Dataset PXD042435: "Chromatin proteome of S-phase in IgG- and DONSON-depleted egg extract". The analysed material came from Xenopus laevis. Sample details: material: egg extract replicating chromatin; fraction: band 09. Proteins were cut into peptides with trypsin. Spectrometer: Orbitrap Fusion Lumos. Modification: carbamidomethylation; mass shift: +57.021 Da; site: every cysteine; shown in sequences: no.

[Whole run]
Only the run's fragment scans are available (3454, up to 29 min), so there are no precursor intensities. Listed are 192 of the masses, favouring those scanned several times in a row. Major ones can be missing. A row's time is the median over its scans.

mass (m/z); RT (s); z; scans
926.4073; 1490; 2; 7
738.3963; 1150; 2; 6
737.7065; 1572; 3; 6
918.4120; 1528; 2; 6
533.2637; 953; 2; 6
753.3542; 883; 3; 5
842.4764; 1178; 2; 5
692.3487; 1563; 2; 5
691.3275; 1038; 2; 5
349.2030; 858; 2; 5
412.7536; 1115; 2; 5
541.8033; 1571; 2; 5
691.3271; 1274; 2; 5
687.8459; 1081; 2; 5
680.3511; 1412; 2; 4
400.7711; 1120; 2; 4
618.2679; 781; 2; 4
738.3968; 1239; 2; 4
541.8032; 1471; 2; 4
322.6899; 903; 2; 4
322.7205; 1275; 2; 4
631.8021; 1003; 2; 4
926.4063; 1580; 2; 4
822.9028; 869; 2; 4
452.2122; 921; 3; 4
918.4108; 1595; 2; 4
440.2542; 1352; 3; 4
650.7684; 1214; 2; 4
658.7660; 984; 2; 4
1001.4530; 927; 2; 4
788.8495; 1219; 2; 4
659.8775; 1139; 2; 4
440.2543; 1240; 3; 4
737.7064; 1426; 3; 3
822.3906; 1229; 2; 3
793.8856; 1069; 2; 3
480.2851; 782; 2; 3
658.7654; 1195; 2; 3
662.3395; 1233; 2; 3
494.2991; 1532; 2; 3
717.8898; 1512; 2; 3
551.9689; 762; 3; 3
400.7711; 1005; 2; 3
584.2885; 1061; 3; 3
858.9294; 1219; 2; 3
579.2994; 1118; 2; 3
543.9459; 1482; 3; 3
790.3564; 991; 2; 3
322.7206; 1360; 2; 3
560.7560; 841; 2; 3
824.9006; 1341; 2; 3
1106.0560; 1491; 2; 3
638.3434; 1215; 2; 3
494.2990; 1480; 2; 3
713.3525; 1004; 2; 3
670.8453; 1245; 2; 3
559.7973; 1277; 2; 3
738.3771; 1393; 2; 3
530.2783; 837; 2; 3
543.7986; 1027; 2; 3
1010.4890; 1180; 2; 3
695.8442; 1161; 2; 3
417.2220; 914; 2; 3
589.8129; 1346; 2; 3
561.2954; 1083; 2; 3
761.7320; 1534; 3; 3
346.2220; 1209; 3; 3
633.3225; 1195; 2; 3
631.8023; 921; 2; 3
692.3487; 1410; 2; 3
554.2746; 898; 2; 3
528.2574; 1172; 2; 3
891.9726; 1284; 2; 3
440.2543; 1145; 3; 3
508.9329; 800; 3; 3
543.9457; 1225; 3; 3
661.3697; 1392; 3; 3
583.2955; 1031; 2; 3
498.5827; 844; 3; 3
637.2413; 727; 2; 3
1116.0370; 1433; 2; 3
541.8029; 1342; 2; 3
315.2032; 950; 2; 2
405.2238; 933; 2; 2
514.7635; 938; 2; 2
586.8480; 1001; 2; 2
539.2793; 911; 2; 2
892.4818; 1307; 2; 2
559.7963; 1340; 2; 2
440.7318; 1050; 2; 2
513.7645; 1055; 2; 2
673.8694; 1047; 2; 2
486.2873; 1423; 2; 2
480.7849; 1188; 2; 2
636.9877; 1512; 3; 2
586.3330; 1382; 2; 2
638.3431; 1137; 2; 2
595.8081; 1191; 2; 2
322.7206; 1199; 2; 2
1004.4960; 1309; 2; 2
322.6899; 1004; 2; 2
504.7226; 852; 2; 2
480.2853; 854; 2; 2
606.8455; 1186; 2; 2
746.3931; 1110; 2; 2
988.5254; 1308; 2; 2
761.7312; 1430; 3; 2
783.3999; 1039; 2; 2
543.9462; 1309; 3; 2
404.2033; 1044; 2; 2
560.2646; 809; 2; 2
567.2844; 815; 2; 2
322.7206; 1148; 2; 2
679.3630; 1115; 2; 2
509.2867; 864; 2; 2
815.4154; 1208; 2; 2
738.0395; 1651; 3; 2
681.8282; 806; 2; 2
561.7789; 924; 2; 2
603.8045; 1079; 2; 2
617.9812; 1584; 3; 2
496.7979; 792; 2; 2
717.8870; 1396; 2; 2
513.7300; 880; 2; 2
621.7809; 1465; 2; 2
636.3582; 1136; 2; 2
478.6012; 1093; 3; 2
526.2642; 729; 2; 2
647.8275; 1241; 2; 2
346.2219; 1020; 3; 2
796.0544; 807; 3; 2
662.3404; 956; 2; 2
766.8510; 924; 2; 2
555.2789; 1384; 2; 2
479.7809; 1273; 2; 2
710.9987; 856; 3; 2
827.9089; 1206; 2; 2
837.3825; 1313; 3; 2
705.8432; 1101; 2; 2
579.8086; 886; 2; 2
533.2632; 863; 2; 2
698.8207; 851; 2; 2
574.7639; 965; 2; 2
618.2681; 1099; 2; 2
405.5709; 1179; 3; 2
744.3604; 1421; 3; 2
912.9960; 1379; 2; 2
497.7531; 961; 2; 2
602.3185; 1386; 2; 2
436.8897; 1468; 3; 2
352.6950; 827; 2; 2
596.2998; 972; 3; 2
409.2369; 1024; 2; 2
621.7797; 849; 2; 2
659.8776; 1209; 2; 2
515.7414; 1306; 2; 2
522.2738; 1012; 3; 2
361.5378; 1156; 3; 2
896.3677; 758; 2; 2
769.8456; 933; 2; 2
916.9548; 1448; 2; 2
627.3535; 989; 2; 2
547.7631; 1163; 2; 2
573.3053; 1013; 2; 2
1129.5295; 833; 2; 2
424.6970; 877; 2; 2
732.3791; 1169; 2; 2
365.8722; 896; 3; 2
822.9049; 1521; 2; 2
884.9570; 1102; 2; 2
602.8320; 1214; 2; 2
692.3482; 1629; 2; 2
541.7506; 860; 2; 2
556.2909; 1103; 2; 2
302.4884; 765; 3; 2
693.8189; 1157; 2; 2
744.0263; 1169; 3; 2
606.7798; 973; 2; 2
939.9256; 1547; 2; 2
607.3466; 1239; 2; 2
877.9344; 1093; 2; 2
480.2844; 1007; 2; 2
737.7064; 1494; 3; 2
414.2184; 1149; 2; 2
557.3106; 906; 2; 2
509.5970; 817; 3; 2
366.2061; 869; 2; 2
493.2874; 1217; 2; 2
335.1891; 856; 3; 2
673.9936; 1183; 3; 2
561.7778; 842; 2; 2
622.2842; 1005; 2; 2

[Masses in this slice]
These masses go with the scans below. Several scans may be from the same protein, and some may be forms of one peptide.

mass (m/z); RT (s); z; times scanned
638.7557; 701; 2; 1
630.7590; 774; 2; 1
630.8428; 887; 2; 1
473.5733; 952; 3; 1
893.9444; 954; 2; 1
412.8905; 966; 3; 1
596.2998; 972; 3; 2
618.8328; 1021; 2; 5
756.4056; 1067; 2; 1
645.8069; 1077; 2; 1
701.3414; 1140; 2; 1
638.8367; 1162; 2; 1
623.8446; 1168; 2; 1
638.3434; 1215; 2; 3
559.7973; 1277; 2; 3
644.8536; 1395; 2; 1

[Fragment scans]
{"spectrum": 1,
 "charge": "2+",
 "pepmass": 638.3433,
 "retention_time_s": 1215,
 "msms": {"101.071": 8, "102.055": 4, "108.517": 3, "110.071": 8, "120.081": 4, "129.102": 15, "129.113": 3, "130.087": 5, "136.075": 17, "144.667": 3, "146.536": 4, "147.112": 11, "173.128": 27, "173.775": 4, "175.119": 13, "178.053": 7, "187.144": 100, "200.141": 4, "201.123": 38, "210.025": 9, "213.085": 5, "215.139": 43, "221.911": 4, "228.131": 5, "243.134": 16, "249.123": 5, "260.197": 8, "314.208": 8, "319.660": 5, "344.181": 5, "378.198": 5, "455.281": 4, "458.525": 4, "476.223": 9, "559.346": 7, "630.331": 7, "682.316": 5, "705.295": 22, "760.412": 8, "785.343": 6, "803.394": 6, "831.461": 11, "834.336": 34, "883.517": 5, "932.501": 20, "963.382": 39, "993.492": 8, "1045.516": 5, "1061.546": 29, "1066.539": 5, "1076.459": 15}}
Best candidate: TLETANSGLELK
P(correct): 99%
Not ruled out: none
Protein: Keratin, type I cytoskeletal 19 (krt19.L, Q6IRP5) (or a close relative)
Ion assignments: 102.055 is Imm-E, 129.102 is y1-H2O, 130.087 is y1-NH3, 147.112 is y1, 187.144 is a2, 215.139 is b2, 260.197 is y2, 344.181 is b3, 559.346 is y5, 760.412 is y7, 831.461 is y8, 932.501 is y9, 1061.546 is y10

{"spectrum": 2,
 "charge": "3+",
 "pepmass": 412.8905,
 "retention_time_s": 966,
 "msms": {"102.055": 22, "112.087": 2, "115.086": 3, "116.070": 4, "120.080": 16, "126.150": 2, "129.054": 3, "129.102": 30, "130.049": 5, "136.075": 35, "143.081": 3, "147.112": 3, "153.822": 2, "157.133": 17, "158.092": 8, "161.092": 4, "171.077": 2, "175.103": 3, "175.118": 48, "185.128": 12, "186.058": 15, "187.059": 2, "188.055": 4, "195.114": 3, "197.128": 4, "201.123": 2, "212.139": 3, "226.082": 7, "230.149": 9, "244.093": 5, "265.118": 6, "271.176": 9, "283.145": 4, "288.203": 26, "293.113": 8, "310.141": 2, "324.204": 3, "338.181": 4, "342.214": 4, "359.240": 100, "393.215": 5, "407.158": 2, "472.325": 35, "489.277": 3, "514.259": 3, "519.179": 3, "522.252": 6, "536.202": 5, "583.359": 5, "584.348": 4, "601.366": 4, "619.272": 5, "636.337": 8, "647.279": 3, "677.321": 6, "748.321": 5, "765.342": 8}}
Best candidate: TKYENELALR
P(correct): 98%
Not ruled out: none
Protein: Keratin, type I cytoskeletal 19 (krt19.L, Q6IRP5) (or a close relative)
Ion assignments: 102.055 is Imm-E, 112.087 is Imm-R-NH3, 136.075 is Imm-Y, 157.133 is LA-CO internal, 158.092 is y1-NH3, 175.118 is y1, 185.128 is LA internal, 212.139 is b2-H2O, 226.082 is EN-H2O internal, 230.149 is b2, 244.093 is EN internal, 265.118 is YE-CO internal, 271.176 is y2-NH3, 288.203 is y2, 293.113 is YE internal, 310.141 is b5-NH3^2, 342.214 is y3-NH3, 359.240 is y3, 393.215 is b3, 407.158 is YEN internal, 472.325 is y4, 522.252 is b4, 536.202 is YENE internal, 583.359 is y5-H2O, 601.366 is y5, 619.272 is b5-NH3, 748.321 is b6-NH3, 765.342 is b6

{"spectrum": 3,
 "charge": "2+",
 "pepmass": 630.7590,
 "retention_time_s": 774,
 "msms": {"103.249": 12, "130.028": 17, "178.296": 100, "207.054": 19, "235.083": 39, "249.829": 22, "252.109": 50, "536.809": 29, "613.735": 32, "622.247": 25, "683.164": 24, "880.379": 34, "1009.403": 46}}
Best candidate: NHEEEMNAMR
P(correct): 60%
Not ruled out: none
Protein: Keratin, type I cytoskeletal 19 (krt19.L, Q6IRP5) (or a close relative), if the peptide is right
Ion assignments: 235.083 is b2-NH3, 252.109 is b2, 622.247 is precursor-NH3^2, 880.379 is y7, 1009.403 is y8

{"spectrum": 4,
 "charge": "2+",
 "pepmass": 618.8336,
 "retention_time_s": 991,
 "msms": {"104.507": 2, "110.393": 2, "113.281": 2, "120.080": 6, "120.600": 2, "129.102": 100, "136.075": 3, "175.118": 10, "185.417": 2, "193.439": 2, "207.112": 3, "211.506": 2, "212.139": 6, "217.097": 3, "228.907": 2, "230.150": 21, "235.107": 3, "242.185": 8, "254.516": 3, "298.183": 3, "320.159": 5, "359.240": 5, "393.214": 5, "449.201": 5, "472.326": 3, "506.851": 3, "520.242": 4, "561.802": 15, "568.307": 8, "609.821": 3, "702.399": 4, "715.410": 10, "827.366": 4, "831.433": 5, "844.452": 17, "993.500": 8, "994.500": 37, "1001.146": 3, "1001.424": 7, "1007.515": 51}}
The same neutral mass as scan 2, in a different charge state and at about the same time. The peaks in common include that scan's b2, b3, y1, y3 and y4.
Best candidate: TKYENELALR
P(correct): 99%
Not ruled out: none
Protein: Keratin, type I cytoskeletal 19 (krt19.L, Q6IRP5) (or a close relative)
Ion assignments: 136.075 is Imm-Y, 175.118 is y1, 212.139 is b2-H2O, 230.150 is b2, 359.240 is y3, 393.214 is b3, 472.326 is y4, 568.307 is y9^2, 609.821 is precursor-H2O^2, 715.410 is y6, 844.452 is y7, 1007.515 is y8

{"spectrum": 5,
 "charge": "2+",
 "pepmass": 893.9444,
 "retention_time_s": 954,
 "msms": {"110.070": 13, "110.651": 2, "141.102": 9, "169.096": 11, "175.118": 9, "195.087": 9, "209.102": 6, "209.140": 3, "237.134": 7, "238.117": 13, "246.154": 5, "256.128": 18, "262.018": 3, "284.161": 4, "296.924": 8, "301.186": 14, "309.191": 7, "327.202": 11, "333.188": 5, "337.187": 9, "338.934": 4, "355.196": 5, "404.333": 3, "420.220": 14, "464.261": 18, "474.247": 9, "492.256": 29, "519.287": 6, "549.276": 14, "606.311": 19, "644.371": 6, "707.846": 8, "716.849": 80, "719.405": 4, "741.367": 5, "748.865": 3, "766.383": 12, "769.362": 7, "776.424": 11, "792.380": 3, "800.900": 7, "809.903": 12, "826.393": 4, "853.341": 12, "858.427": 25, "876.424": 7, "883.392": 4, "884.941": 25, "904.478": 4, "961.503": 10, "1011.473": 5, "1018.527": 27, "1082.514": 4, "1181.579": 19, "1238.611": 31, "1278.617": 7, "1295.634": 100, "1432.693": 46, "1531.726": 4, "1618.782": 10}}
Best candidate: APSVHGGYGGQGISVSSAR
P(correct): 99%
Not ruled out: none
Protein: Keratin, type I cytoskeletal 19 (krt19.L, Q6IRP5) (or a close relative)
Ion assignments: 110.070 is Imm-H, 141.102 is a2, 169.096 is b2, 175.118 is y1, 195.087 is HG internal, 209.140 is VH-CO internal, 237.134 is VH internal, 238.117 is b3-H2O, 246.154 is y2, 256.128 is b3, 284.161 is PSV internal, 327.202 is a4, 333.188 is y3, 337.187 is b4-H2O, 355.196 is b4, 420.220 is y4, 464.261 is a5, 474.247 is b5-H2O, 492.256 is b5, 519.287 is y5, 549.276 is b6, 707.846 is y15-H2O^2, 716.849 is y15^2, 719.405 is y7, 741.367 is a8, 766.383 is y16^2, 769.362 is b8, 776.424 is y8, 800.900 is y17-H2O^2, 809.903 is y17^2, 826.393 is b9, 858.427 is y18^2, 884.941 is precursor-H2O^2, 904.478 is y9, 961.503 is y10, 1011.473 is b11, 1018.527 is y11, 1181.579 is b13, 1238.611 is y13, 1278.617 is y14-NH3, 1295.634 is y14, 1432.693 is y15, 1618.782 is y17

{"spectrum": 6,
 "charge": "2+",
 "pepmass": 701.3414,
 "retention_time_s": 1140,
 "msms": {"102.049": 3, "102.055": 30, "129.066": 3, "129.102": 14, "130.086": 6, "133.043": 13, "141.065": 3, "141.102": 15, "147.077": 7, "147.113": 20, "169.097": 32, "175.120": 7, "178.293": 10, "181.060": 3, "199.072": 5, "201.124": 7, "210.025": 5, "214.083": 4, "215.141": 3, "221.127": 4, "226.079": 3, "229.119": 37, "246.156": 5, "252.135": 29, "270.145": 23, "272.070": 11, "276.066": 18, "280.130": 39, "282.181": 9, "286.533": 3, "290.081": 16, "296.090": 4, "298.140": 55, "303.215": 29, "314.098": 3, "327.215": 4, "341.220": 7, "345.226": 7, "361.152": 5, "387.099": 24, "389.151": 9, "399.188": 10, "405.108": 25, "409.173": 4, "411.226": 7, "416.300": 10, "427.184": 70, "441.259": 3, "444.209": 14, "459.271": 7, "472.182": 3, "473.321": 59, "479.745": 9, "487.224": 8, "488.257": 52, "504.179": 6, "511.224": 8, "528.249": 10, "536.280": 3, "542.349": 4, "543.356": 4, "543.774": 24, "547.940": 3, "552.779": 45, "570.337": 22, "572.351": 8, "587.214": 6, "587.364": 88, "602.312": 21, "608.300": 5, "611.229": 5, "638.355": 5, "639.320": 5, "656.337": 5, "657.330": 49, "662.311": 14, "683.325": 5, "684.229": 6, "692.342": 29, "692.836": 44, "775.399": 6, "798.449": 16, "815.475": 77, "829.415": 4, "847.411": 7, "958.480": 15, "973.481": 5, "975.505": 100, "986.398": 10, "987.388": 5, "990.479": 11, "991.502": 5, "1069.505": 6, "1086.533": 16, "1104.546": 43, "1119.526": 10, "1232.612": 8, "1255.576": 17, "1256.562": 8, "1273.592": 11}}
Best candidate: [Gln->pyro-Glu]-QSVECDINGLRK
P(correct): 99%
Not ruled out: none
Protein: Keratin, type I cytoskeletal 19 (krt19.L, Q6IRP5) (or a close relative)
Ion assignments: 102.055 is Imm-E, 129.102 is y1-H2O, 130.086 is y1-NH3, 133.043 is Imm-C(cam), 147.113 is y1, 181.060 is b2-H2O, 199.072 is b2, 201.124 is VE-CO internal, 229.119 is VE internal, 270.145 is a3, 272.070 is EC-H2O internal, 276.066 is CD internal, 280.130 is b3-H2O, 290.081 is EC internal, 298.140 is b3, 303.215 is y2, 327.215 is GLR internal, 387.099 is ECD-H2O internal, 389.151 is VEC internal, 399.188 is a4, 405.108 is ECD internal, 409.173 is b4-H2O, 416.300 is y3, 427.184 is b4, 441.259 is NGLR internal, 473.321 is y4, 479.745 is y8-NH3^2, 488.257 is y8^2, 504.179 is VECD internal, 543.774 is y9-H2O^2, 552.779 is y9^2, 570.337 is y5-NH3, 587.214 is b5, 587.364 is y5, 602.312 is y10^2, 684.229 is b6-H2O, 692.342 is precursor-H2O^2, 692.836 is precursor-NH3^2, 798.449 is y7-NH3, 815.475 is y7, 958.480 is y8-NH3, 975.505 is y8, 986.398 is b9, 1086.533 is y9-H2O, 1104.546 is y9, 1255.576 is b11

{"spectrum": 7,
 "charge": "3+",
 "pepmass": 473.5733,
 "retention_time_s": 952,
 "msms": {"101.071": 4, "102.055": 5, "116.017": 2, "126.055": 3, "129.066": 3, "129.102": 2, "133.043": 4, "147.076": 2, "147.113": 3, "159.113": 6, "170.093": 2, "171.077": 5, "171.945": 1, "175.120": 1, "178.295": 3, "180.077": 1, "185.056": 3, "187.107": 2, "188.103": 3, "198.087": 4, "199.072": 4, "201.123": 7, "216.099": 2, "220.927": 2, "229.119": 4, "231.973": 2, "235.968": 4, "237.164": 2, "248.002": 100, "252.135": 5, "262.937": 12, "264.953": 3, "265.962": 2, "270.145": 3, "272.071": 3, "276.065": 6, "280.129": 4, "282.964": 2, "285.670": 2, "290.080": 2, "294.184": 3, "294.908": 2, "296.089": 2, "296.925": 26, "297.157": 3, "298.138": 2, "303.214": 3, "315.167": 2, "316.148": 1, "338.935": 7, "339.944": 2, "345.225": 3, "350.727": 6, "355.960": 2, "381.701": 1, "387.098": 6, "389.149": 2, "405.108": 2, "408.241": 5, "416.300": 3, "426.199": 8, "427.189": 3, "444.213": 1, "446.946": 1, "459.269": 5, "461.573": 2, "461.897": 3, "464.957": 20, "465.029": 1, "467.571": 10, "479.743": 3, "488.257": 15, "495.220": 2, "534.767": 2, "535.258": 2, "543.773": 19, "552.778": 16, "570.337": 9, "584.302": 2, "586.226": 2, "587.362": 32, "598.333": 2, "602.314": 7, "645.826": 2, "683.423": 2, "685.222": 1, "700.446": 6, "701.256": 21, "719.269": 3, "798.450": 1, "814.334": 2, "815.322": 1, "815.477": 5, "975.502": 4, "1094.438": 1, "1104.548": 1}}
Compared with scan 6, this peptide measures about 17.03 Da heavier. Shared peaks include that scan's y3, y5, y7, y8, y8^2, y9, y9^2 and y10^2. Shifted by that mass: scan 6's b2 to 216.099, b3 to 315.167, b4 to 444.213.
Best candidate: QSVECDINGLRK
P(correct): 99%
Not ruled out: none
Protein: Keratin, type I cytoskeletal 19 (krt19.L, Q6IRP5) (or a close relative)
Ion assignments: 101.071 is a1, 102.055 is Imm-E, 129.102 is y1-H2O, 133.043 is Imm-C(cam), 147.113 is y1, 159.113 is SV-CO internal, 187.107 is SV internal, 188.103 is a2, 198.087 is b2-H2O, 199.072 is b2-NH3, 201.123 is VE-CO internal, 216.099 is b2, 229.119 is VE internal, 237.164 is y4^2, 272.071 is EC-H2O internal, 276.065 is CD internal, 285.670 is y5-NH3^2, 290.080 is EC internal, 294.184 is y5^2, 297.157 is b3-H2O, 298.138 is b3-NH3, 303.214 is y2, 315.167 is b3, 316.148 is SVE internal, 350.727 is y6^2, 387.098 is ECD-H2O internal, 389.149 is VEC internal, 405.108 is ECD internal, 408.241 is y7^2, 416.300 is y3, 426.199 is b4-H2O, 444.213 is b4, 467.571 is precursor-H2O^3, 479.743 is y8-NH3^2, 488.257 is y8^2, 543.773 is y9-H2O^2, 552.778 is y9^2, 570.337 is y5-NH3, 586.226 is b5-H2O, 587.362 is y5, 602.314 is y10^2, 645.826 is y11^2, 683.423 is y6-NH3, 700.446 is y6, 701.256 is b6-H2O, 719.269 is b6, 798.450 is y7-NH3, 814.334 is b7-H2O, 815.322 is b7-NH3, 815.477 is y7, 975.502 is y8, 1104.548 is y9

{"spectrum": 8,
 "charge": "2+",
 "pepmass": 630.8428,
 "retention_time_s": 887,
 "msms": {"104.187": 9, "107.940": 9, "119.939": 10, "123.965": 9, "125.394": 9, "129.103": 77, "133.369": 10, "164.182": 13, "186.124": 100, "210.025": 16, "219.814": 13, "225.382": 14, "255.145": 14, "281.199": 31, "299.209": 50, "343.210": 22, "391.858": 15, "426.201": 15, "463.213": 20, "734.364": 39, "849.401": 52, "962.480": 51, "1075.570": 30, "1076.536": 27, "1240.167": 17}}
Best candidate: GKILDATVDNSK
P(correct): 90%
Not ruled out: none
Protein: Keratin, type I cytoskeletal 19 (krt19.L, Q6IRP5) (or a close relative)
Ion assignments: 129.103 is y1-H2O, 186.124 is b2, 281.199 is b3-H2O, 299.209 is b3, 463.213 is y4, 734.364 is y7, 849.401 is y8, 962.480 is y9, 1075.570 is y10

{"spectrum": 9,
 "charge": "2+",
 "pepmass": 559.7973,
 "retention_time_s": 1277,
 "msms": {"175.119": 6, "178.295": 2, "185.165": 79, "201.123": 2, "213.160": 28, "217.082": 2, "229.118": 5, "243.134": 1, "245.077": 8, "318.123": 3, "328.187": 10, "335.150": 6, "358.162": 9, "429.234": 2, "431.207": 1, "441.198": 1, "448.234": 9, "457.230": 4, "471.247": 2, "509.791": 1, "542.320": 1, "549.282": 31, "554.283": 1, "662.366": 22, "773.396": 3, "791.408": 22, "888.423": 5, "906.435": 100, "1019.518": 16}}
Best candidate: VLDELTLCR
P(correct): 75%
Not ruled out: VLDEITLCR (20%)
The sequence fits with Ile and with Leu.
Protein: Keratin, type I cytoskeletal 19 (krt19.L, Q6IRP5) (or a close relative)
Ion assignments for the leading candidate: 175.119 is y1, 185.165 is a2, 201.123 is LD-CO internal, 213.160 is b2, 217.082 is DE-CO internal, 229.118 is LD internal, 243.134 is EL internal, 245.077 is DE internal, 318.123 is y2-NH3, 328.187 is b3, 335.150 is y2, 358.162 is LDE internal, 429.234 is a4, 431.207 is y3-NH3, 448.234 is y3, 457.230 is b4, 471.247 is LDEL internal, 549.282 is y4, 662.366 is y5, 773.396 is y6-H2O, 791.408 is y6, 888.423 is y7-H2O, 906.435 is y7, 1019.518 is y8

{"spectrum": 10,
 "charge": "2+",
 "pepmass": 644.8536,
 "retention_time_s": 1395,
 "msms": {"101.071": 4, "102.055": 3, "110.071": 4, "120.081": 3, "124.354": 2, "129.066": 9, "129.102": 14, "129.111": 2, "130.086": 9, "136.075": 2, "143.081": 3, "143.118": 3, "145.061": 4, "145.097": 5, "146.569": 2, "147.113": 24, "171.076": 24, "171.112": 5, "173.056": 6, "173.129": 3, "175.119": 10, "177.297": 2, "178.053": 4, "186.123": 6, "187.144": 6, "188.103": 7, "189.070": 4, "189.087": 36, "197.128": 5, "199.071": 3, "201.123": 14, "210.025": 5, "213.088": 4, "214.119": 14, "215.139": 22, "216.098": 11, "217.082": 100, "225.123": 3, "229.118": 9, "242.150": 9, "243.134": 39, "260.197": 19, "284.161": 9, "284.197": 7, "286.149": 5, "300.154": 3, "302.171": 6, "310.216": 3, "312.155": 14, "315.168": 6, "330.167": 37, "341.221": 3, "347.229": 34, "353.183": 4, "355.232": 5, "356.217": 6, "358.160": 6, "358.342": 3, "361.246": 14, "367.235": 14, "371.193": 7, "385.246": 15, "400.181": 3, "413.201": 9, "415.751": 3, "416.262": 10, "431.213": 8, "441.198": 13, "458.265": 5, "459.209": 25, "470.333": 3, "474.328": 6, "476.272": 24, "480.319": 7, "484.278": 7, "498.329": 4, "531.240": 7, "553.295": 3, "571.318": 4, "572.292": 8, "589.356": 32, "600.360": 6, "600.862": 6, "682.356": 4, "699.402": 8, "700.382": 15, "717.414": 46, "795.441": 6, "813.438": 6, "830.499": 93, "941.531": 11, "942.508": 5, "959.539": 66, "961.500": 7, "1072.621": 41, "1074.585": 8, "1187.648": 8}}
Best candidate: TDLELQIESLK
P(correct): 99%
Not ruled out: none
Protein: Keratin, type I cytoskeletal 19 (krt19.L, Q6IRP5) (or a close relative)
Ion assignments: 101.071 is Imm-Q, 102.055 is Imm-E, 129.102 is y1-H2O, 130.086 is y1-NH3, 147.113 is y1, 173.129 is SL-CO internal, 189.087 is a2, 199.071 is b2-H2O, 201.123 is SL internal, 215.139 is LE-CO internal, 217.082 is b2, 225.123 is LE-H2O internal, 229.118 is DL internal, 242.150 is LQ internal, 243.134 is LE internal, 260.197 is y2, 302.171 is a3, 312.155 is b3-H2O, 330.167 is b3, 347.229 is y3, 353.183 is ELQ-H2O internal, 355.232 is LQI internal, 356.217 is LEL internal, 358.160 is DLE internal, 371.193 is ELQ internal, 415.751 is y7^2, 431.213 is a4, 441.198 is b4-H2O, 458.265 is y4-H2O, 459.209 is b4, 476.272 is y4, 484.278 is LELQ internal, 572.292 is b5, 589.356 is y5, 699.402 is y6-H2O, 700.382 is y6-NH3, 717.414 is y6, 813.438 is b7, 830.499 is y7, 941.531 is y8-H2O, 942.508 is y8-NH3, 959.539 is y8, 1072.621 is y9, 1187.648 is y10

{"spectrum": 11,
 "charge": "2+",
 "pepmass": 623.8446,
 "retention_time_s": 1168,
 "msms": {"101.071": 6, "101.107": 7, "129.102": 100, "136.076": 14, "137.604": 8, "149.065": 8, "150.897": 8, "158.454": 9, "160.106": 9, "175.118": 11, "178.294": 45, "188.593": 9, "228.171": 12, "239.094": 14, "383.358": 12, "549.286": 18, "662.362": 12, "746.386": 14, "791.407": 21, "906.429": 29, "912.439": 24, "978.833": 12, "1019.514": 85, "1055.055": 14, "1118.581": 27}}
Best candidate: KVLDELTLCR
P(correct): 99%
Not ruled out: none
Protein: Keratin, type I cytoskeletal 19 (krt19.L, Q6IRP5) (or a close relative)
Ion assignments: 101.107 is a1, 175.118 is y1, 228.171 is b2, 662.362 is y5, 791.407 is y6, 906.429 is y7, 1019.514 is y8, 1118.581 is y9

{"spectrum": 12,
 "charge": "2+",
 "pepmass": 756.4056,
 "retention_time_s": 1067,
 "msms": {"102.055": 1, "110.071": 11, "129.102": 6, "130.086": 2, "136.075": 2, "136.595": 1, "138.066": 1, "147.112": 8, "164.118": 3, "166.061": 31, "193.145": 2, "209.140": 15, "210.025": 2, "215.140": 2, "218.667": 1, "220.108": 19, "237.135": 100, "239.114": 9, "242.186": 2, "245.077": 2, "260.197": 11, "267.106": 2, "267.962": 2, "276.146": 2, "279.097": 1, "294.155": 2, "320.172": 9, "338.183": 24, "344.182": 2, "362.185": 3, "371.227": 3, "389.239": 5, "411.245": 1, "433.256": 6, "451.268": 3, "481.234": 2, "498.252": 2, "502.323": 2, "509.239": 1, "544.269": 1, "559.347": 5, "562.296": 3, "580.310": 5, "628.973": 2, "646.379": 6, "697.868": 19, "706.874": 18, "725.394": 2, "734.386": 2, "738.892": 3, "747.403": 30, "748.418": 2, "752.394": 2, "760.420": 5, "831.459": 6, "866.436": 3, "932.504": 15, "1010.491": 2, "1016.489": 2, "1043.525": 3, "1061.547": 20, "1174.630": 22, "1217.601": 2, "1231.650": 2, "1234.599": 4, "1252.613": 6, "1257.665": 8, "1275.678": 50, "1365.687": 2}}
Compared with scan 1, this peptide measures about 236.12 Da heavier. The peaks in common include scan 1's y1, y2, y5, y7, y8, y9 and y10. Shifted by that mass: that scan's b2 to 451.268 (b4 here), b3 to 580.310 (b5 here).
Best candidate: VHTLETANSGLELK
P(correct): 99%
Not ruled out: none
Protein: a variant or close relative of Keratin, type I cytoskeletal 19 (krt19.L, Q6IRP5)
Ion assignments: 102.055 is Imm-E, 110.071 is Imm-H, 129.102 is y1-H2O, 130.086 is y1-NH3, 147.112 is y1, 209.140 is a2, 215.140 is TL internal, 237.135 is b2, 239.114 is HT internal, 242.186 is y2-H2O, 260.197 is y2, 320.172 is b3-H2O, 338.183 is b3, 344.182 is TLE internal, 371.227 is y3-H2O, 389.239 is y3, 433.256 is b4-H2O, 451.268 is b4, 502.323 is y4, 559.347 is y5, 562.296 is b11^2, 580.310 is b5, 646.379 is y6, 697.868 is y13-H2O^2, 706.874 is y13^2, 734.386 is b7-H2O, 747.403 is precursor-H2O^2, 752.394 is b7, 760.420 is y7, 831.459 is y8, 866.436 is b8, 932.504 is y9, 1010.491 is b10, 1061.547 is y10, 1174.630 is y11, 1234.599 is b12-H2O, 1252.613 is b12, 1257.665 is y12-H2O, 1275.678 is y12

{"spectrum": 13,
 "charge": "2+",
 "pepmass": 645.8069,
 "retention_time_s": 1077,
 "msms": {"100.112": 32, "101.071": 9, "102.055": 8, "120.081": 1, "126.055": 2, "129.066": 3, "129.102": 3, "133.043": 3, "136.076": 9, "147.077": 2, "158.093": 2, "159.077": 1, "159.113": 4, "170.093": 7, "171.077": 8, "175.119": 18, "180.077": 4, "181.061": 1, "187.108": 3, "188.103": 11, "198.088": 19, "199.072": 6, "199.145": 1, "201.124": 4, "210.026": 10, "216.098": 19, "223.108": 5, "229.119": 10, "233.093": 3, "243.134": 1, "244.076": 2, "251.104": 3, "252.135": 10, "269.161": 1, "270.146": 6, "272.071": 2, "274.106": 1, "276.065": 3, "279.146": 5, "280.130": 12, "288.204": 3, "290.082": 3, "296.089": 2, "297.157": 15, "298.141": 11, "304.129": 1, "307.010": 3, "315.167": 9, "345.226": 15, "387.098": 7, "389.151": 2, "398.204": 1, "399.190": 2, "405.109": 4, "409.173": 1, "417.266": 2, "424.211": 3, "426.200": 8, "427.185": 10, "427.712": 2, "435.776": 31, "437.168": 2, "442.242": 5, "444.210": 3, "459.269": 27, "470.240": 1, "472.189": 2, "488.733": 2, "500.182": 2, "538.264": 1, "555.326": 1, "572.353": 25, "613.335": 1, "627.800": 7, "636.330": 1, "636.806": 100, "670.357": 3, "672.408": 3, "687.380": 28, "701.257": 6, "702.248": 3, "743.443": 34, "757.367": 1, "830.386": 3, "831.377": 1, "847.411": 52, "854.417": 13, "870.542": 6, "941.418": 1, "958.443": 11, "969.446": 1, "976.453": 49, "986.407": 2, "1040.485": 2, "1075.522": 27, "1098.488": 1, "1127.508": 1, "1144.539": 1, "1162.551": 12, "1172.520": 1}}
Relative to scan 7, this peptide measures about 128.10 Da lighter. The peaks in common include scan 7's b2, b3 and b4. Shifted by that mass: that scan's y2 to 175.119 (y1 here), y3 to 288.204 (y2 here), y5 to 459.269 (y4 here), y6 to 572.353 (y5 here), y7 to 687.380 (y6 here).
Best candidate: QSVECDINGLR
P(correct): 99%
Not ruled out: none
Protein: Keratin, type I cytoskeletal 19 (krt19.L, Q6IRP5) (or a close relative)
Ion assignments: 101.071 is a1, 102.055 is Imm-E, 133.043 is Imm-C(cam), 158.093 is y1-NH3, 159.113 is SV-CO internal, 175.119 is y1, 187.108 is SV internal, 188.103 is a2, 198.088 is b2-H2O, 199.072 is b2-NH3, 201.124 is VE-CO internal, 216.098 is b2, 229.119 is VE internal, 272.071 is EC-H2O internal, 276.065 is CD internal, 288.204 is y2, 290.082 is EC internal, 297.157 is b3-H2O, 298.141 is b3-NH3, 315.167 is b3, 345.226 is y3, 387.098 is ECD-H2O internal, 389.151 is VEC internal, 405.109 is ECD internal, 424.211 is y7^2, 426.200 is b4-H2O, 427.185 is b4-NH3, 442.242 is y4-NH3, 444.210 is b4, 459.269 is y4, 488.733 is y8^2, 538.264 is y9^2, 555.326 is y5-NH3, 572.353 is y5, 636.806 is precursor-H2O^2, 670.357 is y6-NH3, 687.380 is y6, 701.257 is b6-H2O, 702.248 is b6-NH3, 830.386 is y7-NH3, 847.411 is y7, 958.443 is y8-H2O, 976.453 is y8, 1075.522 is y9, 1098.488 is b10-H2O, 1144.539 is y10-H2O, 1162.551 is y10

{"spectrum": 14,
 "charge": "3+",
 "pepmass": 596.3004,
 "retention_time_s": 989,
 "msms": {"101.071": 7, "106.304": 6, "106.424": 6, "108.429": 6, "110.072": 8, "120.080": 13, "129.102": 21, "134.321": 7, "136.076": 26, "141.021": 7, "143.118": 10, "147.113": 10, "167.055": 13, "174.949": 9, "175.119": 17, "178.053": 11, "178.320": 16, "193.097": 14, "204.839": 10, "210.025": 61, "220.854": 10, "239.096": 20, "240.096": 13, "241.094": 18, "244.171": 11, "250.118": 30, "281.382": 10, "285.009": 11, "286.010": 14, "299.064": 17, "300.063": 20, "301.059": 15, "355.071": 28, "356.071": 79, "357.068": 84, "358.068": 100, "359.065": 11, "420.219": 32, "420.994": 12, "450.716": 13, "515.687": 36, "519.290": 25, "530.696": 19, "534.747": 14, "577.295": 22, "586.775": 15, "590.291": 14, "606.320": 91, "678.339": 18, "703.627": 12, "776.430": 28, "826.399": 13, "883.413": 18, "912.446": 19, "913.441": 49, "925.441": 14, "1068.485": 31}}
The same neutral mass as scan 5, in a different charge state. Recurring here: scan 5's y1, y4, y5 and y8.
Best candidate: APSVHGGYGGQGISVSSAR
P(correct): 90%
Not ruled out: none
Protein: Keratin, type I cytoskeletal 19 (krt19.L, Q6IRP5) (or a close relative)
Ion assignments: 101.071 is Imm-Q, 110.072 is Imm-H, 136.076 is Imm-Y, 175.119 is y1, 420.219 is y4, 519.290 is y5, 534.747 is b12^2, 590.291 is precursor-H2O^3, 606.320 is y6, 776.430 is y8, 883.413 is b10, 1068.485 is b12

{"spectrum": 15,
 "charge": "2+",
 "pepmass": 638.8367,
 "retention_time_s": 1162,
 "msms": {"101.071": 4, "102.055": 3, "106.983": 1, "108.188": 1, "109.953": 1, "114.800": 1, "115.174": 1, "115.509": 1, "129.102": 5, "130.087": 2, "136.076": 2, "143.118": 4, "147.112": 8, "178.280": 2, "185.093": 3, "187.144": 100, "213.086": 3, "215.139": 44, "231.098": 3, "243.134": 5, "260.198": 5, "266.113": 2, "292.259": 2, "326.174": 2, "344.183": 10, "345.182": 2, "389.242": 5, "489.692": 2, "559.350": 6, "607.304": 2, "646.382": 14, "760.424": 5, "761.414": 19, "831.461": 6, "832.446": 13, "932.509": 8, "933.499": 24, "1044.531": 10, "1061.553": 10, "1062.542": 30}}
Against scan 1, the neutral mass is about 0.99 Da heavier. Shared peaks include scan 1's b2, b3, y1, y2 and y5. Moved by the same mass: that scan's y7 to 761.414, y8 to 832.446, y9 to 933.499, y10 to 1062.542.
Best candidate: TLETAN[Deamidated]SGLELK
P(correct): 95%
Not ruled out: none
Protein: Keratin, type I cytoskeletal 19 (krt19.L, Q6IRP5) (or a close relative)
Ion assignments: 102.055 is Imm-E, 129.102 is y1-H2O, 130.087 is y1-NH3, 147.112 is y1, 187.144 is a2, 213.086 is ET-H2O internal, 215.139 is b2, 231.098 is ET internal, 243.134 is LE internal, 260.198 is y2, 326.174 is b3-H2O, 344.183 is b3, 389.242 is y3, 559.350 is y5, 646.382 is y6, 761.414 is y7, 832.446 is y8, 933.499 is y9, 1044.531 is y10-H2O, 1062.542 is y10

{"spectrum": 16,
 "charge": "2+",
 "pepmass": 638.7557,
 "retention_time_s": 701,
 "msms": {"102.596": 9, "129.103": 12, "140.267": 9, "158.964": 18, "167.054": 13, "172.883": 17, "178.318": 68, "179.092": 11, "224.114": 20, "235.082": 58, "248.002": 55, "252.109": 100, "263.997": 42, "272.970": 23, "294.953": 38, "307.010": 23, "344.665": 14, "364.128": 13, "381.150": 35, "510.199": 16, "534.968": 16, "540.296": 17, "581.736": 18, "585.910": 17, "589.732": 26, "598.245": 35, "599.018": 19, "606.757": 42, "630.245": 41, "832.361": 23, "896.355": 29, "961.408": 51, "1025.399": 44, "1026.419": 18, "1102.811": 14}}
Best candidate: NHEEEM[Oxidation]NAMR
P(correct): 55%
Not ruled out: NHEEEMNAM[Oxidation]R (35%)
The doubt is over which residue is modified.
Protein: Keratin, type I cytoskeletal 19 (krt19.L, Q6IRP5) (or a close relative)
Ion assignments for the leading candidate: 224.114 is a2, 235.082 is b2-NH3, 252.109 is b2, 364.128 is b3-NH3, 381.150 is b3, 510.199 is b4, 581.736 is y9^2, 606.757 is precursor-CH4SO^2, 630.245 is precursor-NH3^2, 832.361 is y7-CH4SO, 896.355 is y7, 961.408 is y8-CH4SO, 1025.399 is y8

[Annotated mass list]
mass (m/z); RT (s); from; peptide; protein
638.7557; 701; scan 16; NHEEEM[Oxidation]NAMR (site uncertain); krt19.L (or a close relative)
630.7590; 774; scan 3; NHEEEMNAMR (uncertain); krt19.L (or a close relative), if the peptide is right
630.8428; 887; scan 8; GKILDATVDNSK; krt19.L (or a close relative)
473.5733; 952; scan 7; QSVECDINGLRK; krt19.L (or a close relative)
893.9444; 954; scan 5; APSVHGGYGGQGISVSSAR; krt19.L (or a close relative)
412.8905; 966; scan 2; TKYENELALR; krt19.L (or a close relative)
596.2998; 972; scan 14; APSVHGGYGGQGISVSSAR; krt19.L (or a close relative)
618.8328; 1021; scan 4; TKYENELALR; krt19.L (or a close relative)
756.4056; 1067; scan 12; VHTLETANSGLELK; a variant or close relative of krt19.L
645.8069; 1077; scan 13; QSVECDINGLR; krt19.L (or a close relative)
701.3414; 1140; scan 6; [Gln->pyro-Glu]-QSVECDINGLRK; krt19.L (or a close relative)
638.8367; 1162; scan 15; TLETAN[Deamidated]SGLELK; krt19.L (or a close relative)
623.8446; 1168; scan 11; KVLDELTLCR; krt19.L (or a close relative)
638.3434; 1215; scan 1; TLETANSGLELK; krt19.L (or a close relative)
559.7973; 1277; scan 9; VLDELTLCR (I or L uncertain); krt19.L (or a close relative)
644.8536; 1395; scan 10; TDLELQIESLK; krt19.L (or a close relative)

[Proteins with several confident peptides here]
- Scans 1, 2, 4, 5, 6, 7, 8, 9, 10, 11, 12, 13, 14, 15 and 16: 11 peptides of Keratin, type I cytoskeletal 19 (krt19.L, Q6IRP5) or of its close relatives. Scan 3 may belong here too.